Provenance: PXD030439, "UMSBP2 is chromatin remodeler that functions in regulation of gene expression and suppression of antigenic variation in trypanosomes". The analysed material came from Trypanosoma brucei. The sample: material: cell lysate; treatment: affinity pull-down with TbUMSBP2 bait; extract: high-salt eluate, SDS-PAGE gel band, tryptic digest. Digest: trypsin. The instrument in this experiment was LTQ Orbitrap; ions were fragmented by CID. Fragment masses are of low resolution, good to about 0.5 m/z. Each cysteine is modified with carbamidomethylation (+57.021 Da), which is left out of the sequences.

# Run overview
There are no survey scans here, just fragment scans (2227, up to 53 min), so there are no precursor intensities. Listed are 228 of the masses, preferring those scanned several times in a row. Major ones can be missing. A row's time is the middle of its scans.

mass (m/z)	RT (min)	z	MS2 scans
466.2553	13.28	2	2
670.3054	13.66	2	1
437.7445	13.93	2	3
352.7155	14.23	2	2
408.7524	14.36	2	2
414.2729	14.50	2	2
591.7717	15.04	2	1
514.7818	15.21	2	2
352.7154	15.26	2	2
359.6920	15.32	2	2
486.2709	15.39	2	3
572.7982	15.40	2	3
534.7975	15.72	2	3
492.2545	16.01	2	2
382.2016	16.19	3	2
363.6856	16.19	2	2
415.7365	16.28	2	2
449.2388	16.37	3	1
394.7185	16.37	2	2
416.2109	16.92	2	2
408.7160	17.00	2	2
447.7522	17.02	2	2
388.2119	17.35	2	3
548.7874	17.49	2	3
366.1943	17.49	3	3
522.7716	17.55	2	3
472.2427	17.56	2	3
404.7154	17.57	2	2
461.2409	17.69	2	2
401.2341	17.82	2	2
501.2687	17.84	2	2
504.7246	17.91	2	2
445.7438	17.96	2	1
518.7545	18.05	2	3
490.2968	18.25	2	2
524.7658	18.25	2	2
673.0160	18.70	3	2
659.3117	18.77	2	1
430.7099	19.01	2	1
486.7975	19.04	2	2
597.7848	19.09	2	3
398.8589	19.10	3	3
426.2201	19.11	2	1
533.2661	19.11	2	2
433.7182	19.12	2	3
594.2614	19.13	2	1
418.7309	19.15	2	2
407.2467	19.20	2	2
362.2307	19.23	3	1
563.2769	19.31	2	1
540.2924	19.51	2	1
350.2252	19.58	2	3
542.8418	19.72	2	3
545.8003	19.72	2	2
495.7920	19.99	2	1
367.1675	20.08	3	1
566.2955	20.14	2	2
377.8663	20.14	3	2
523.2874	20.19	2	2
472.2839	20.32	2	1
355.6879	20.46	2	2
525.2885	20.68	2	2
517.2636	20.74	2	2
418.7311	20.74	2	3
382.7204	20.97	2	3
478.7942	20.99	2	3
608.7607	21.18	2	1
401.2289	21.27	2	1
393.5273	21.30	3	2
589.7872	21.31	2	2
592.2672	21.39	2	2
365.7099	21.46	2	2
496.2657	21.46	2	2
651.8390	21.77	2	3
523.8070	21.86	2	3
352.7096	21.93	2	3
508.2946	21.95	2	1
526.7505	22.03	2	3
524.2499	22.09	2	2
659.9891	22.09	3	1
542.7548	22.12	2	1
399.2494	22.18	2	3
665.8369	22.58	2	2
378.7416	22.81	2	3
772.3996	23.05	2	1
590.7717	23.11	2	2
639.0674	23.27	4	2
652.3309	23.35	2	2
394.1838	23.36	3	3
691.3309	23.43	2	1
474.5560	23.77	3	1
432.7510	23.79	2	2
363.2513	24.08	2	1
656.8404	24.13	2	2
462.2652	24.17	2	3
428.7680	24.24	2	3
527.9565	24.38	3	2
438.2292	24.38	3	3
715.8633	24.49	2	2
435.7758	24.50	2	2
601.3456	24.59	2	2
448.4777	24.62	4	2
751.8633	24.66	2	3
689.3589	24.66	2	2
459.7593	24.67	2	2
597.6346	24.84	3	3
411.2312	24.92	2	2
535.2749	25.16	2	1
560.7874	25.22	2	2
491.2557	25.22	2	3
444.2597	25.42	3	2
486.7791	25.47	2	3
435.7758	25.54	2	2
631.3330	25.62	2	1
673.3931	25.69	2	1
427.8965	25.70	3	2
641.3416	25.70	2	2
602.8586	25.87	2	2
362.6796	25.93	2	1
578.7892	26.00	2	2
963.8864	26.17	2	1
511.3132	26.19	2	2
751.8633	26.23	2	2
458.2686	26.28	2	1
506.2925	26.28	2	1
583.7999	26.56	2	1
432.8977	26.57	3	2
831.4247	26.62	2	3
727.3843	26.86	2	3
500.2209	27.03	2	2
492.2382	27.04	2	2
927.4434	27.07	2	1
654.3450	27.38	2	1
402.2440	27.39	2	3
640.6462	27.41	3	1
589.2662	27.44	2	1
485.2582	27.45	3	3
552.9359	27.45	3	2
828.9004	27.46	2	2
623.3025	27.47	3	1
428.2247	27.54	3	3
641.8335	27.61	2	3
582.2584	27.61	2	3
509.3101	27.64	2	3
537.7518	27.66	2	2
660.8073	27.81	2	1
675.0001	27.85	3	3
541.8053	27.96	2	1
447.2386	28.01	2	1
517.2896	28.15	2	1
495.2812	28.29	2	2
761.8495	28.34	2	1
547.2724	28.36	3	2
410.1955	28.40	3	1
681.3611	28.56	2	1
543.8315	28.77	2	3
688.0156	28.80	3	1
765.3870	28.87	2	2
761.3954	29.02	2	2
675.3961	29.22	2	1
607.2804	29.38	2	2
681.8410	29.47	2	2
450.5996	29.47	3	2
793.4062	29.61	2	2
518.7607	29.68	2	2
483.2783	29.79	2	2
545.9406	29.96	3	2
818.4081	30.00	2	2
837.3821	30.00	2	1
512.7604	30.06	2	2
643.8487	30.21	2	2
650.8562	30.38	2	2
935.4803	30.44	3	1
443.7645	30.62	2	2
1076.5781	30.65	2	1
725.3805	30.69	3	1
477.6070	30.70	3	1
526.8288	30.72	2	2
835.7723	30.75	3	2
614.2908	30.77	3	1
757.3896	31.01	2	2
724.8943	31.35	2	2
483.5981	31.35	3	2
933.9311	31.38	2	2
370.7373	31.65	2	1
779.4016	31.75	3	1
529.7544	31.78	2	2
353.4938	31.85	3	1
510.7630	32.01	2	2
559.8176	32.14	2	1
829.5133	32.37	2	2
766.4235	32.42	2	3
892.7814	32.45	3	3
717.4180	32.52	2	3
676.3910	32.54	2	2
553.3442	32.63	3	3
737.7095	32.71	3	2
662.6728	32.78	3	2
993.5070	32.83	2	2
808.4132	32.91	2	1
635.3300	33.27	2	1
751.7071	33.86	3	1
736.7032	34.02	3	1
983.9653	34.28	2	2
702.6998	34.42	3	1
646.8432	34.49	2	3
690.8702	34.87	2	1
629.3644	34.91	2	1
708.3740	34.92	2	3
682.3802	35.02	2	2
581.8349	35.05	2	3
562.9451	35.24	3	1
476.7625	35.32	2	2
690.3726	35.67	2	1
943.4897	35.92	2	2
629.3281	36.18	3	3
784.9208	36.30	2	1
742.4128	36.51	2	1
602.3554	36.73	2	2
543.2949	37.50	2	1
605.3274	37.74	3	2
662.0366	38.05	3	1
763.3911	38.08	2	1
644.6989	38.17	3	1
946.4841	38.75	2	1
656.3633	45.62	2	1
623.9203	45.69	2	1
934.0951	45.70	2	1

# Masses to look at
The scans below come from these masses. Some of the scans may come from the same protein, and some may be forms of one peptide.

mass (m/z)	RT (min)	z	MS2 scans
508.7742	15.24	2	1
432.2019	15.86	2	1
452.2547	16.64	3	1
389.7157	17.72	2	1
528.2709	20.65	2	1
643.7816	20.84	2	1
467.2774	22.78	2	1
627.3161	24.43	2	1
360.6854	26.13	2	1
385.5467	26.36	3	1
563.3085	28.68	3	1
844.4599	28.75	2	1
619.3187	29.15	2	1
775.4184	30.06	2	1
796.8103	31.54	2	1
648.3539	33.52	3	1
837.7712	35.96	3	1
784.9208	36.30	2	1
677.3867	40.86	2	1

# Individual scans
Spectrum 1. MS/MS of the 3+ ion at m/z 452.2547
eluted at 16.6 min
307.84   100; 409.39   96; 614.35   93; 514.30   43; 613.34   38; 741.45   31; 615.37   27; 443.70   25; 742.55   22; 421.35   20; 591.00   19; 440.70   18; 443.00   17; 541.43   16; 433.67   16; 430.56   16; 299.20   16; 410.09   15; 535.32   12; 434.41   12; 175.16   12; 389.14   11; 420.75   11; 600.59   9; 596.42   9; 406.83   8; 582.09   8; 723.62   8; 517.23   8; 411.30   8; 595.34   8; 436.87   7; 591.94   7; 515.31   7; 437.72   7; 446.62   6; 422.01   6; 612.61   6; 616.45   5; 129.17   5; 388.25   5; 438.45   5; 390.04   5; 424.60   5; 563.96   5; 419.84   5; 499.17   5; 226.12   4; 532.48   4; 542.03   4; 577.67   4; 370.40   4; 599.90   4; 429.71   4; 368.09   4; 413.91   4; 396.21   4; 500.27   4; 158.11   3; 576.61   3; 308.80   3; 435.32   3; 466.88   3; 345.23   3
Proposed peptide: ERVEVKPQVDR
Assignment confidence: confident
Fragment annotation:
y1-17: 158.11
y1: 175.16
y5^2+: 307.84
y3: 389.14
y10^3+: 409.39
b7^2+: 419.84
y7^2+: 421.35
b4: 514.30
b4 13C: 515.31
y4: 517.23
y9^2+: 535.32
b10^2+: 591.00
b5-18: 595.34
b5 or y10^2+: 613.34
y5: 614.35
y5 13C: 615.37
b6: 741.45

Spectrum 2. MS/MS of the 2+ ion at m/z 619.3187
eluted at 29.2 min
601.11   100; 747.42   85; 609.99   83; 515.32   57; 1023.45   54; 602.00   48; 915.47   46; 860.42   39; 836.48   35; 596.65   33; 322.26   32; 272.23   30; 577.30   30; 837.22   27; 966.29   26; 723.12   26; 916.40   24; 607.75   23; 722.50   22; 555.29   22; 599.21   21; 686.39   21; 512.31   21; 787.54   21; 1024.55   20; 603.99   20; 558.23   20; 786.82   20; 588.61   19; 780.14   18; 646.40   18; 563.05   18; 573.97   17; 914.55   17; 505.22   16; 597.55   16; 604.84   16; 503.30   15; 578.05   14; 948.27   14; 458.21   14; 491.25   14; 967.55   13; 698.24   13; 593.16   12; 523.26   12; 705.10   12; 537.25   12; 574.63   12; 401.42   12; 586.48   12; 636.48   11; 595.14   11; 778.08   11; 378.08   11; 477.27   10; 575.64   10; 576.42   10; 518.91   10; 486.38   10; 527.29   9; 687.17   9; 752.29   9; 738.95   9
Proposed peptide: TLYITMGGEPR
Assignment confidence: confident
Fragment annotation:
y2: 272.23
b3: 378.08
y4: 458.21
b4: 491.25
y9^2+: 512.31
y5: 515.32
parent-18^2+: 609.99
y6: 646.40
y7: 747.42
b8: 837.22
y8: 860.42
b9: 966.29
y9: 1023.45
y9 13C: 1024.55

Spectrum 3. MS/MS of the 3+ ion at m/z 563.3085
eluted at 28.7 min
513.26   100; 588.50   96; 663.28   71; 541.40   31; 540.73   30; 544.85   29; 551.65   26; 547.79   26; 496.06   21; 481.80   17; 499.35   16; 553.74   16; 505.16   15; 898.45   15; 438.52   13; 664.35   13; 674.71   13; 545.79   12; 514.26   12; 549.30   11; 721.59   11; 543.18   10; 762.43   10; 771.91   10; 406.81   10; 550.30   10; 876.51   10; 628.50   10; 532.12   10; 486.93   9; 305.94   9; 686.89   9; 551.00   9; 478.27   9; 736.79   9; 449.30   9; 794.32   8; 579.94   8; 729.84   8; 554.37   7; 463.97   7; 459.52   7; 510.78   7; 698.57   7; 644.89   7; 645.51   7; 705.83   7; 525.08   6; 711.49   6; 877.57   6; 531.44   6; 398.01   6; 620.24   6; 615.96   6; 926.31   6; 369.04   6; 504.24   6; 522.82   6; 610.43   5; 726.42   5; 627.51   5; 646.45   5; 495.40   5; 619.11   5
Proposed peptide: GKLTIPAMNVNDSVTK
Assignment confidence: confident
Fragment annotation:
b6^2+: 305.94
b8^2+: 406.81
b9^2+: 463.97
b5 or b10^2+: 513.26
y5: 549.30
y11^2+: 588.50
b6: 610.43
y12^2+: 644.89
y6: 663.28
y6 13C: 664.35
y7: 762.43
y8: 876.51
y8 13C: 877.57

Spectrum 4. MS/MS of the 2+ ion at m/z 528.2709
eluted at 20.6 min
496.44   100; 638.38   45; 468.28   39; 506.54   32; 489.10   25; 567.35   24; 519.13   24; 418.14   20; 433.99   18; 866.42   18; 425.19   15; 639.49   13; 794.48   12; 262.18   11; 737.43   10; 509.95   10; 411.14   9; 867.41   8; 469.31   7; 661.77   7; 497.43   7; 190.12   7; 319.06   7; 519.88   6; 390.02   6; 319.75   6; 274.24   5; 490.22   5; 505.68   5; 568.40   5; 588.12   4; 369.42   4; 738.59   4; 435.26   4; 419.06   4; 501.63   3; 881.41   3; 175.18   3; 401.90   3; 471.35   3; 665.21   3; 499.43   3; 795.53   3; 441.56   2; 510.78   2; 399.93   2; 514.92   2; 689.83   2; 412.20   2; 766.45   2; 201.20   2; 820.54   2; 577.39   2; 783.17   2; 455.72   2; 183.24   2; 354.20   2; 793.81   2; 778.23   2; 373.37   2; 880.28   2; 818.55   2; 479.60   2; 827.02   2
Proposed peptide: (ac)-M(ox)EVAVGHVR
Assignment confidence: confident
Fragment annotation:
y1: 175.18
b1: 190.12
y2: 274.24
b2: 319.06
y6^2+: 319.75
y3: 411.14
y3 13C: 412.20
b3: 418.14
b3 13C: 419.06
y8^2+: 433.99
y4: 468.28
y4 13C: 469.31
b4: 489.10
b4 13C: 490.22
parent-18^2+: 519.13
y5: 567.35
y5 13C: 568.40
y6: 638.38
y6 13C: 639.49
y7: 737.43
y7 13C: 738.59
y8: 866.42
y8 13C: 867.41
b8: 881.41

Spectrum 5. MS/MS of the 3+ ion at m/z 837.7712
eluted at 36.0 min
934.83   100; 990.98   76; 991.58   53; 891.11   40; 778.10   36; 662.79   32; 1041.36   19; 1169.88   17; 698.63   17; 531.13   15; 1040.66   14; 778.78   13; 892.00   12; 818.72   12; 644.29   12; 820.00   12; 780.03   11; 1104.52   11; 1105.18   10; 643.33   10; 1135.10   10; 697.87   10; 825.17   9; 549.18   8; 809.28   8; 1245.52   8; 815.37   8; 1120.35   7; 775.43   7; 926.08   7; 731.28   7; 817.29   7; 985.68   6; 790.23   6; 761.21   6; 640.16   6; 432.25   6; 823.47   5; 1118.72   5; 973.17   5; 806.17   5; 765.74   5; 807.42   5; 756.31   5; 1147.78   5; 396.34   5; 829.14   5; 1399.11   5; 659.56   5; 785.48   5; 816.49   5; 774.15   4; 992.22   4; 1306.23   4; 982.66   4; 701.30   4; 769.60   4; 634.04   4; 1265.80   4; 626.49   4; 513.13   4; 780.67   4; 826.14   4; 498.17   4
Proposed peptide: SSEQVLSIICAPENLNIPNEKR
Assignment confidence: confident
Fragment annotation:
b5: 531.13
y5: 643.33
b6: 644.29
y11^2+: 662.79
y12^2+: 697.87
b7: 731.28
y6: 756.31
y13^2+: 778.10
y15^2+: 891.11
y16^2+ or b17^2+: 934.83
y17^2+: 990.98
y18^2+ or b19^2+: 1040.66
y19^2+: 1104.52

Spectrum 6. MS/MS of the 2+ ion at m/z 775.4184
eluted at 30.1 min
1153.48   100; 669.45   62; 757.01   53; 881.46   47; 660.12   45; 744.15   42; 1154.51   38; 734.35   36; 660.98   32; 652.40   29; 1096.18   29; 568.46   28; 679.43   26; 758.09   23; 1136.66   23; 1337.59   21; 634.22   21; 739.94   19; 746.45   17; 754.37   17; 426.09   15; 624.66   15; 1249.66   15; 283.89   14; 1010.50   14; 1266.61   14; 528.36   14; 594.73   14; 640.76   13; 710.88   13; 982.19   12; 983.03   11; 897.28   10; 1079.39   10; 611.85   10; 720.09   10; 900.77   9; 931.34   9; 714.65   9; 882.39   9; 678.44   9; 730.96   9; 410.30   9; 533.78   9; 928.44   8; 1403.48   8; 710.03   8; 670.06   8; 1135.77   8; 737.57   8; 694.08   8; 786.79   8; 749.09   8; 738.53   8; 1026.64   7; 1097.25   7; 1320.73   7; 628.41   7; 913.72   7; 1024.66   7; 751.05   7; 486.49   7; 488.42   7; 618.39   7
Proposed peptide: IVAIGNTFDSNSIAK
Assignment confidence: confident
Fragment annotation:
b6: 568.46
b7-17: 652.40
b7 or y13^2+: 669.45
y7: 734.35
y8: 881.46
y8 13C: 882.39
b9: 931.34
y10-17: 1079.39
y11: 1153.48
y11 13C: 1154.51
y12-17: 1249.66
y12: 1266.61
y13-17: 1320.73
y13: 1337.59

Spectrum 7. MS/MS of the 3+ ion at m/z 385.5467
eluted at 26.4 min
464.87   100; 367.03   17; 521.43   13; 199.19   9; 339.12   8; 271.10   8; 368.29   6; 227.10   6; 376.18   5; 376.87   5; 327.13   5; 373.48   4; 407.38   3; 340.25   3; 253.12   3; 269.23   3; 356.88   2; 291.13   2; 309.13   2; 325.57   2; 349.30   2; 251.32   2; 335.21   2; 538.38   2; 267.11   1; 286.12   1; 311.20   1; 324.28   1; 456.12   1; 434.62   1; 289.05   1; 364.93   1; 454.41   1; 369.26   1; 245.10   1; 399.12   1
Proposed peptide: IIDFEYAKR
Assignment confidence: confident
Fragment annotation:
a2: 199.19
b2: 227.10
y4^2+: 269.23
y6^2+: 407.38
y7^2+: 464.87
y8^2+: 521.43

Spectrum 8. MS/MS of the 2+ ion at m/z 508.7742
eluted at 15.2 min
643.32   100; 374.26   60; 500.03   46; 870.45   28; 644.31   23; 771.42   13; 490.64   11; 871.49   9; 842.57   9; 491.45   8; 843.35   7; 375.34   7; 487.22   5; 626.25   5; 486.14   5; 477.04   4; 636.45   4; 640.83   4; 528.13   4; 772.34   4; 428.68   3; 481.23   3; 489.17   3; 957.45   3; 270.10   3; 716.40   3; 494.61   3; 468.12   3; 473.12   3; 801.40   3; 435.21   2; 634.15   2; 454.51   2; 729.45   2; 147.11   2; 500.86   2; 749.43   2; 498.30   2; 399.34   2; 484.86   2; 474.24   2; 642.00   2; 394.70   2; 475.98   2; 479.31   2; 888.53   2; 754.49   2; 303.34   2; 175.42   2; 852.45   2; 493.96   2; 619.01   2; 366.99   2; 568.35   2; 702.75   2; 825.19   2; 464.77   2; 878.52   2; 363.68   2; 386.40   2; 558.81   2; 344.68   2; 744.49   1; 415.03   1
Proposed peptide: RLEEDAGVK
Assignment confidence: confident
Fragment annotation:
y1: 147.11
b2: 270.10
y4: 374.26
y4 13C: 375.34
b3: 399.34
parent-18^2+: 500.03
b5-17: 626.25
b5: 643.32
b5 13C: 644.31
y7-18: 729.45
b7: 771.42
b7 13C: 772.34
y8-18 or a8: 842.57
b8: 870.45
b8 13C: 871.49

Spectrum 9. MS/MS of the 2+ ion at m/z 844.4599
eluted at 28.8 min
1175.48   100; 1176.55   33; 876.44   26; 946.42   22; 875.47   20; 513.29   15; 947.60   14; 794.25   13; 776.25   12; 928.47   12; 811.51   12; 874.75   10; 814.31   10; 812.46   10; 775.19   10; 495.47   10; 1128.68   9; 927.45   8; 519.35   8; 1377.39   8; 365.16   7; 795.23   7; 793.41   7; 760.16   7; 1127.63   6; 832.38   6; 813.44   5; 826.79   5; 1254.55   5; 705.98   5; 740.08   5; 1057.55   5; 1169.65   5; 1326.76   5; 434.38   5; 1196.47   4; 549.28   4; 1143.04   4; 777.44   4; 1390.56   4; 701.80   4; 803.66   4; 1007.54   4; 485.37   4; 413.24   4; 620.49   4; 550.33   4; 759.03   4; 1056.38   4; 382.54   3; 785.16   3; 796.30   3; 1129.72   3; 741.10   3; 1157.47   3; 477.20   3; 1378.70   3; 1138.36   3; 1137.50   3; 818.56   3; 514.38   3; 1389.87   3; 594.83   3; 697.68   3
Proposed peptide: GKLTIPAMNVNDSVTK
Assignment confidence: fairly confident
Fragment annotation:
y4: 434.38
a5: 485.37
b5-18 or y9-18^2+: 495.47
b5: 513.29
b5 13C: 514.38
y5: 549.28
b8-18: 794.25
b8-18 13C: 795.23
y8: 876.44
y11-18: 1157.47
y11: 1175.48
y11 13C: 1176.55
b12: 1254.55
y13: 1389.87

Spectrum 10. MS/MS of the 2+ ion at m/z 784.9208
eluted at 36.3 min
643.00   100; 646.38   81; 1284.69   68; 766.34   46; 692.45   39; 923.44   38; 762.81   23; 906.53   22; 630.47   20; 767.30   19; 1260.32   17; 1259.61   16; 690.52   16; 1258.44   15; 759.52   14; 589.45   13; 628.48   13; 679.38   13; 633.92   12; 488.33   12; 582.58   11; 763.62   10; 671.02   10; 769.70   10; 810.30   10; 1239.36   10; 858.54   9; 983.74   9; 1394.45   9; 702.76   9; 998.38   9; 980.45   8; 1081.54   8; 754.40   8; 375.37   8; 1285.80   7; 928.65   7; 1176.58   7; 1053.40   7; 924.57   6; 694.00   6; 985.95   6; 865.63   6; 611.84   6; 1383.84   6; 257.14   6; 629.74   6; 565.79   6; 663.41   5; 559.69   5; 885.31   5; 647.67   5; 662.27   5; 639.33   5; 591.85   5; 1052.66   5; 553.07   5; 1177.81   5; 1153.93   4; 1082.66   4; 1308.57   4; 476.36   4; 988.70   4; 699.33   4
Proposed peptide: ANVPAEEVLGTLAER
Assignment confidence: confident
Fragment annotation:
a3: 257.14
y3: 375.37
y4: 488.33
y5: 589.45
y6-18: 628.48
y12-18^2+: 633.92
y12^2+: 643.00
y6: 646.38
y13^2+: 692.45
y7: 759.52
b8: 810.30
y8: 858.54
b9-17: 906.53
b9: 923.44
b9 13C: 924.57
b10: 980.45
b11: 1081.54
b11 13C: 1082.66
b12-18: 1176.58
y12: 1284.69
y12 13C: 1285.80
y13: 1383.84

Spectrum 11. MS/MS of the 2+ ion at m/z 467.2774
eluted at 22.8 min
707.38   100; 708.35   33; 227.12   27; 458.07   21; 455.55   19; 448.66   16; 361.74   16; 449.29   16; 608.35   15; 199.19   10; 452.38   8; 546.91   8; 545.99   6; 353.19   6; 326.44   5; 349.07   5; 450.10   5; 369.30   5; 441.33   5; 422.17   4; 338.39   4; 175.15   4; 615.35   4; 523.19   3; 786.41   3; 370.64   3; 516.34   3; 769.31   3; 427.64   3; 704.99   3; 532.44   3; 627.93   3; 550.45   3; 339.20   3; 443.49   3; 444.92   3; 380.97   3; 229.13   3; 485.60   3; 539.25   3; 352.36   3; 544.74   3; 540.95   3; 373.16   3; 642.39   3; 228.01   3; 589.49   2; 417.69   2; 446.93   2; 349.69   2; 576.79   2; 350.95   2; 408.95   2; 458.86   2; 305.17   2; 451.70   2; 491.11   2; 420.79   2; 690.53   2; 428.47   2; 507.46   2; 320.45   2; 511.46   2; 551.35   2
Proposed peptide: none found

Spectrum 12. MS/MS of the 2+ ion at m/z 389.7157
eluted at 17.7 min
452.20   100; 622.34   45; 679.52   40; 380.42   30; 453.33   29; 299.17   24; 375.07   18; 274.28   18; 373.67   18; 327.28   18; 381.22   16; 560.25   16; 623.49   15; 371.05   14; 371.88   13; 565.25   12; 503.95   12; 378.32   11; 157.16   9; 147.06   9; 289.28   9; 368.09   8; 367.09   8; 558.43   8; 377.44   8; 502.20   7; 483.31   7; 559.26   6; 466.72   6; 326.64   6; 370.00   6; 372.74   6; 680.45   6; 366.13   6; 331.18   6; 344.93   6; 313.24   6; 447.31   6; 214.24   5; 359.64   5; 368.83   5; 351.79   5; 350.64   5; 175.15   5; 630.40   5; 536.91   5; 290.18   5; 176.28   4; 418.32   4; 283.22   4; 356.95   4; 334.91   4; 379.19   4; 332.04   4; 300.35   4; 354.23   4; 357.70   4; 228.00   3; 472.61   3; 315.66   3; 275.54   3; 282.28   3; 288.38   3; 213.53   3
Proposed peptide: VGGIYNR
Assignment confidence: confident
Fragment annotation:
b2: 157.16
y1: 175.15
b3: 214.24
y2: 289.28
b4: 327.28
y3: 452.20
y3 13C: 453.33
y4: 565.25
y5: 622.34
y5 13C: 623.49
y6: 679.52
y6 13C: 680.45

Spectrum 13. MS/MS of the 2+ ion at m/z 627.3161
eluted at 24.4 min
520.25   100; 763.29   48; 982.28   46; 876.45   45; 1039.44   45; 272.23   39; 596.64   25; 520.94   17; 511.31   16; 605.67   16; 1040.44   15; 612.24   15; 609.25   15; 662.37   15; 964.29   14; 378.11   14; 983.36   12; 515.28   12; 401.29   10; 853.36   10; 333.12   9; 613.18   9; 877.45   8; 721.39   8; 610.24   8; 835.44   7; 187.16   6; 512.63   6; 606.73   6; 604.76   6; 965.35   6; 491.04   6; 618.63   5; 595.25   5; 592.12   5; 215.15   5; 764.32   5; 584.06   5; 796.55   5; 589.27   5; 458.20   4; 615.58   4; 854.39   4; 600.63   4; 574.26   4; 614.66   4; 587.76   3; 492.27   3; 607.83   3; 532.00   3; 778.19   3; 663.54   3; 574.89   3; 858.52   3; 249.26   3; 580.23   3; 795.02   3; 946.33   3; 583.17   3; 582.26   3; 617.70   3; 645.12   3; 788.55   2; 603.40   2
Against scan 2, the neutral mass is about 15.99 Da heavier. Recurring here: scan 2's b3, y2, y4 and y5. Moved by the same mass: that scan's b8 to 853.36, b9 to 982.28, y6 to 662.37, y7 to 763.29, y8 to 876.45.
Proposed peptide: TLYITM(ox)GGEPR
Assignment confidence: confident
Fragment annotation:
a2: 187.16
b2: 215.15
y2: 272.23
b3: 378.11
y3: 401.29
y4: 458.20
y9-18^2+: 511.31
y5: 515.28
y9^2+: 520.25
b5-18: 574.26
y6: 662.37
y6 13C: 663.54
b6-18: 721.39
y7: 763.29
y7 13C: 764.32
b7: 796.55
b8-18: 835.44
b8: 853.36
b8 13C: 854.39
y8-18: 858.52
y8: 876.45
y8 13C: 877.45
b9-18: 964.29
b9-18 13C: 965.35
b9: 982.28
b9 13C: 983.36
y9: 1039.44
y9 13C: 1040.44

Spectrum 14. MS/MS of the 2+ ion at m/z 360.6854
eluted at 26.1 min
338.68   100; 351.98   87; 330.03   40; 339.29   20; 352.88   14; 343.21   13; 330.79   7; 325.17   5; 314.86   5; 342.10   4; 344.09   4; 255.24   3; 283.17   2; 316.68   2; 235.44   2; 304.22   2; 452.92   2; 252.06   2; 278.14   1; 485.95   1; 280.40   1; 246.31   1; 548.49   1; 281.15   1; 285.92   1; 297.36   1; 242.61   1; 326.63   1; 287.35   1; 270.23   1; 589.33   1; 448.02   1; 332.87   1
Proposed peptide: unidentified

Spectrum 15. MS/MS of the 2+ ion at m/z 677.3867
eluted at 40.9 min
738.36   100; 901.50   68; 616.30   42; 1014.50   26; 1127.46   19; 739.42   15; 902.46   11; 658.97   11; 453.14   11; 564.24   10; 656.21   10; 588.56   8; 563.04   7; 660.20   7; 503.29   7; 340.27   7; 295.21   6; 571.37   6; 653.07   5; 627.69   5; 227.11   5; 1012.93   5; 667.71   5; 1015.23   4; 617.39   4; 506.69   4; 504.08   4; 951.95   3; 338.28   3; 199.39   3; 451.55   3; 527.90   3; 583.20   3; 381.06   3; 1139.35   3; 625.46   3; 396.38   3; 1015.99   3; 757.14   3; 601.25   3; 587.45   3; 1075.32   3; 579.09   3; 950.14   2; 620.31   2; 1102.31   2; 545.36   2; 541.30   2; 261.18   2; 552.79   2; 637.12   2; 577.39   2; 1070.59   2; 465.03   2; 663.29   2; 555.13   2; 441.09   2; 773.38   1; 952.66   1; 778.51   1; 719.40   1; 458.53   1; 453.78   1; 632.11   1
Proposed peptide: LLILYPMTFSR
Assignment confidence: fairly confident
Fragment annotation:
b2: 227.11
b3: 340.27
b4: 453.14
y9^2+: 564.24
b5: 616.30
b5 13C: 617.39
y6: 738.36
y6 13C: 739.42
y7: 901.50
y7 13C: 902.46
y8: 1014.50
y9: 1127.46

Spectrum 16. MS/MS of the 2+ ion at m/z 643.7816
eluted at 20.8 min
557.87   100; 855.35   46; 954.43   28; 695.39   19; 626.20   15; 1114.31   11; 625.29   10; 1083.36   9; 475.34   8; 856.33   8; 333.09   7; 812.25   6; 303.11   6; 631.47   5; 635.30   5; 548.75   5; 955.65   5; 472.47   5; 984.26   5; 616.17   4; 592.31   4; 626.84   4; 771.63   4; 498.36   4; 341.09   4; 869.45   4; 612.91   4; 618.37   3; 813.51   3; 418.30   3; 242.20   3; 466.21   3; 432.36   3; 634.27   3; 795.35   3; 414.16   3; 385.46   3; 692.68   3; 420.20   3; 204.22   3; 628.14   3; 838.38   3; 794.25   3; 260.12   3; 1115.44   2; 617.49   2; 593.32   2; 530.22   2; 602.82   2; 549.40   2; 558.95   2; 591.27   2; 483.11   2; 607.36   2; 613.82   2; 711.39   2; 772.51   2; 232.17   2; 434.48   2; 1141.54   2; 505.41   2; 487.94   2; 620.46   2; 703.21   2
Proposed peptide: TACVCGYGDVGK
Assignment confidence: confident
Fragment annotation:
y2: 204.22
y3: 303.11
b3: 333.09
b4-18: 414.16
y4: 418.30
b4: 432.36
y5: 475.34
y10^2+: 557.87
b5: 592.31
y7: 695.39
b7-18: 794.25
b7: 812.25
y8-17: 838.38
y8: 855.35
y8 13C: 856.33
b8: 869.45
y9: 954.43
b9: 984.26
b10: 1083.36
y10: 1114.31
y10 13C: 1115.44

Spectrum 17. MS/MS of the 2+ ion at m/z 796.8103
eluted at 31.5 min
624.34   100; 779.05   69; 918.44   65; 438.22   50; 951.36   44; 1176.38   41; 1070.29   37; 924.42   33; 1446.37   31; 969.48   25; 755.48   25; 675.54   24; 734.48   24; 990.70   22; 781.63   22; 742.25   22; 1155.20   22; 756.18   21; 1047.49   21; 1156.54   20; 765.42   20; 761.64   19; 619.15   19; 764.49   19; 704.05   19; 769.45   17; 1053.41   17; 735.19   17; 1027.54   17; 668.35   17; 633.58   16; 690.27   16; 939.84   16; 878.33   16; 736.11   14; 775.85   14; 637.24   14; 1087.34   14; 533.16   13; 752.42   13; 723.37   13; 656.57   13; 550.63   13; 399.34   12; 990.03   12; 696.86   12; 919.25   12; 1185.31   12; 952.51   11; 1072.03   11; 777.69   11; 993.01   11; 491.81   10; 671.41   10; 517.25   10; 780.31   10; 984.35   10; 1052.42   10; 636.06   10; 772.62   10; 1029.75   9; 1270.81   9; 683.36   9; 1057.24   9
Proposed peptide: GETEEEYMWCMK
Assignment confidence: confident
Fragment annotation:
b4-18: 399.34
y3: 438.22
y4: 624.34
y10^2+: 704.05
y5: 755.48
y6: 918.44
y6 13C: 919.25
b8-18: 951.36
b8-18 13C: 952.51
b8: 969.48
y7: 1047.49
y8: 1176.38
b11: 1446.37

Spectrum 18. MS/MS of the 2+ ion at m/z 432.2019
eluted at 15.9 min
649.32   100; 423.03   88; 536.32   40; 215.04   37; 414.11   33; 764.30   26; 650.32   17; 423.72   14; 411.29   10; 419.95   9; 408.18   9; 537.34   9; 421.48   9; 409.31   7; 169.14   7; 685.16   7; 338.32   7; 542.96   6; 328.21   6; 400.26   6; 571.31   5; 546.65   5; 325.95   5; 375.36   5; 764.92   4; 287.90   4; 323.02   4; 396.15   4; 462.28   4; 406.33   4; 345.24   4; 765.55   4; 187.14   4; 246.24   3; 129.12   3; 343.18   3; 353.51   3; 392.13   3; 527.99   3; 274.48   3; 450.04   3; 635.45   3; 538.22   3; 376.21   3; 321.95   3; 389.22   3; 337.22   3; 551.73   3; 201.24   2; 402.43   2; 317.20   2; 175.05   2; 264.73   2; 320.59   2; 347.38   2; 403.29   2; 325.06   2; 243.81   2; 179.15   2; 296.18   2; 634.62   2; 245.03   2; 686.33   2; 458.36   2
Proposed peptide: VDIKDGGC
Assignment confidence: confident
Fragment annotation:
y1: 179.15
a2: 187.14
b2: 215.04
b3: 328.21
y4: 408.18
parent-18^2+: 423.03
y5: 536.32
y5 13C: 537.34
b5: 571.31
y6: 649.32
y6 13C: 650.32
y7: 764.30

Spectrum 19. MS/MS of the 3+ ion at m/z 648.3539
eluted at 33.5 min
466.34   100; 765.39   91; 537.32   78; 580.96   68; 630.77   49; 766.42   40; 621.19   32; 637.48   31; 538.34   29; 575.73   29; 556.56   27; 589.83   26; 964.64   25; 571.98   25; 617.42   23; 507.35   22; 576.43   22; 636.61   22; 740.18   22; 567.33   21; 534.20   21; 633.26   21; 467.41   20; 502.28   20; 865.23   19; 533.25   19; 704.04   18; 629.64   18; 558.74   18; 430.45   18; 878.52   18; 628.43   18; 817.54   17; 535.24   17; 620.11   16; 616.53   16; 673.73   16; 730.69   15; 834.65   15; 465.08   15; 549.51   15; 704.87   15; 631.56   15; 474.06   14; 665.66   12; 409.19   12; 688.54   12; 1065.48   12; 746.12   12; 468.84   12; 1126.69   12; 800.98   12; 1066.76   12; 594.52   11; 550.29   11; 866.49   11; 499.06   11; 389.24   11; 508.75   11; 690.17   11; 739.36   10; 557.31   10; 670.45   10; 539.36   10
Proposed peptide: no confident match

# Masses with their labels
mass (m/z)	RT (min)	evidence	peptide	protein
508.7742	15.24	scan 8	RLEEDAGVK	Tb04.2L9.440
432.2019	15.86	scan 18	VDIKDGGC	Tb04.2L9.440
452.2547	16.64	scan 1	ERVEVKPQVDR	Adenosylhomocysteinase (Q383X0)
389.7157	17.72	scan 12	VGGIYNR	J domain-containing protein (Q38FZ1)
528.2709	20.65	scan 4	(ac)-M(ox)EVAVGHVR	ethanolamine kinase (Q386V0)
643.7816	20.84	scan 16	TACVCGYGDVGK	Adenosylhomocysteinase (Q383X0)
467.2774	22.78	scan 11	no label	-
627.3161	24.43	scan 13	TLYITM(ox)GGEPR	Tb04.2L9.440
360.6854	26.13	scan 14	no label	-
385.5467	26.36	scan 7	IIDFEYAKR	ethanolamine kinase (Q386V0)
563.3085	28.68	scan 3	GKLTIPAMNVNDSVTK	Adenosylhomocysteinase (Q383X0)
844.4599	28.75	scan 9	GKLTIPAMNVNDSVTK	Adenosylhomocysteinase (Q383X0)
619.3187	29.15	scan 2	TLYITMGGEPR	Tb04.2L9.440
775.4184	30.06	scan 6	IVAIGNTFDSNSIAK	RNA-editing substrate-binding complex 6 protein domain-containing protein (Q38BB6)
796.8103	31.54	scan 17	GETEEEYMWCMK	Adenosylhomocysteinase (Q383X0)
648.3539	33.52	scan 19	no label	-
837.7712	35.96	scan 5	SSEQVLSIICAPENLNIPNEKR	Tb04.2L9.440
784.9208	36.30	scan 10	ANVPAEEVLGTLAER	RNA-editing substrate-binding complex 6 protein domain-containing protein (Q38BB6)
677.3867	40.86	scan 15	LLILYPMTFSR	Tb04.2L9.440

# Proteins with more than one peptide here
- Scans 1, 3, 9, 16 and 17: 4 peptides of Adenosylhomocysteinase (Tb11.01.1350, Q383X0). These scans cover residues 101-112, 170-185, 214-225 and 316-326 of its 437 residues.
- Scans 2, 5, 8, 13, 15 and 18: 5 peptides of Amidinotransferase (Tb04.2L9.440, Q581V1). These scans cover residues 51-70, 105-115, 179-200 and 367-374 of its 374 residues.
- Scans 4 and 7: 2 peptides of ethanolamine kinase (Tb11.18.0017, Q386V0). These scans cover residues 1-9 and 284-292 of its 431 residues.
- Scans 6 and 10: 2 peptides of RNA-editing substrate-binding complex 6 protein domain-containing protein (Tb10.70.2350, Q38BB6). These scans cover residues 288-302 and 310-324 of its 472 residues.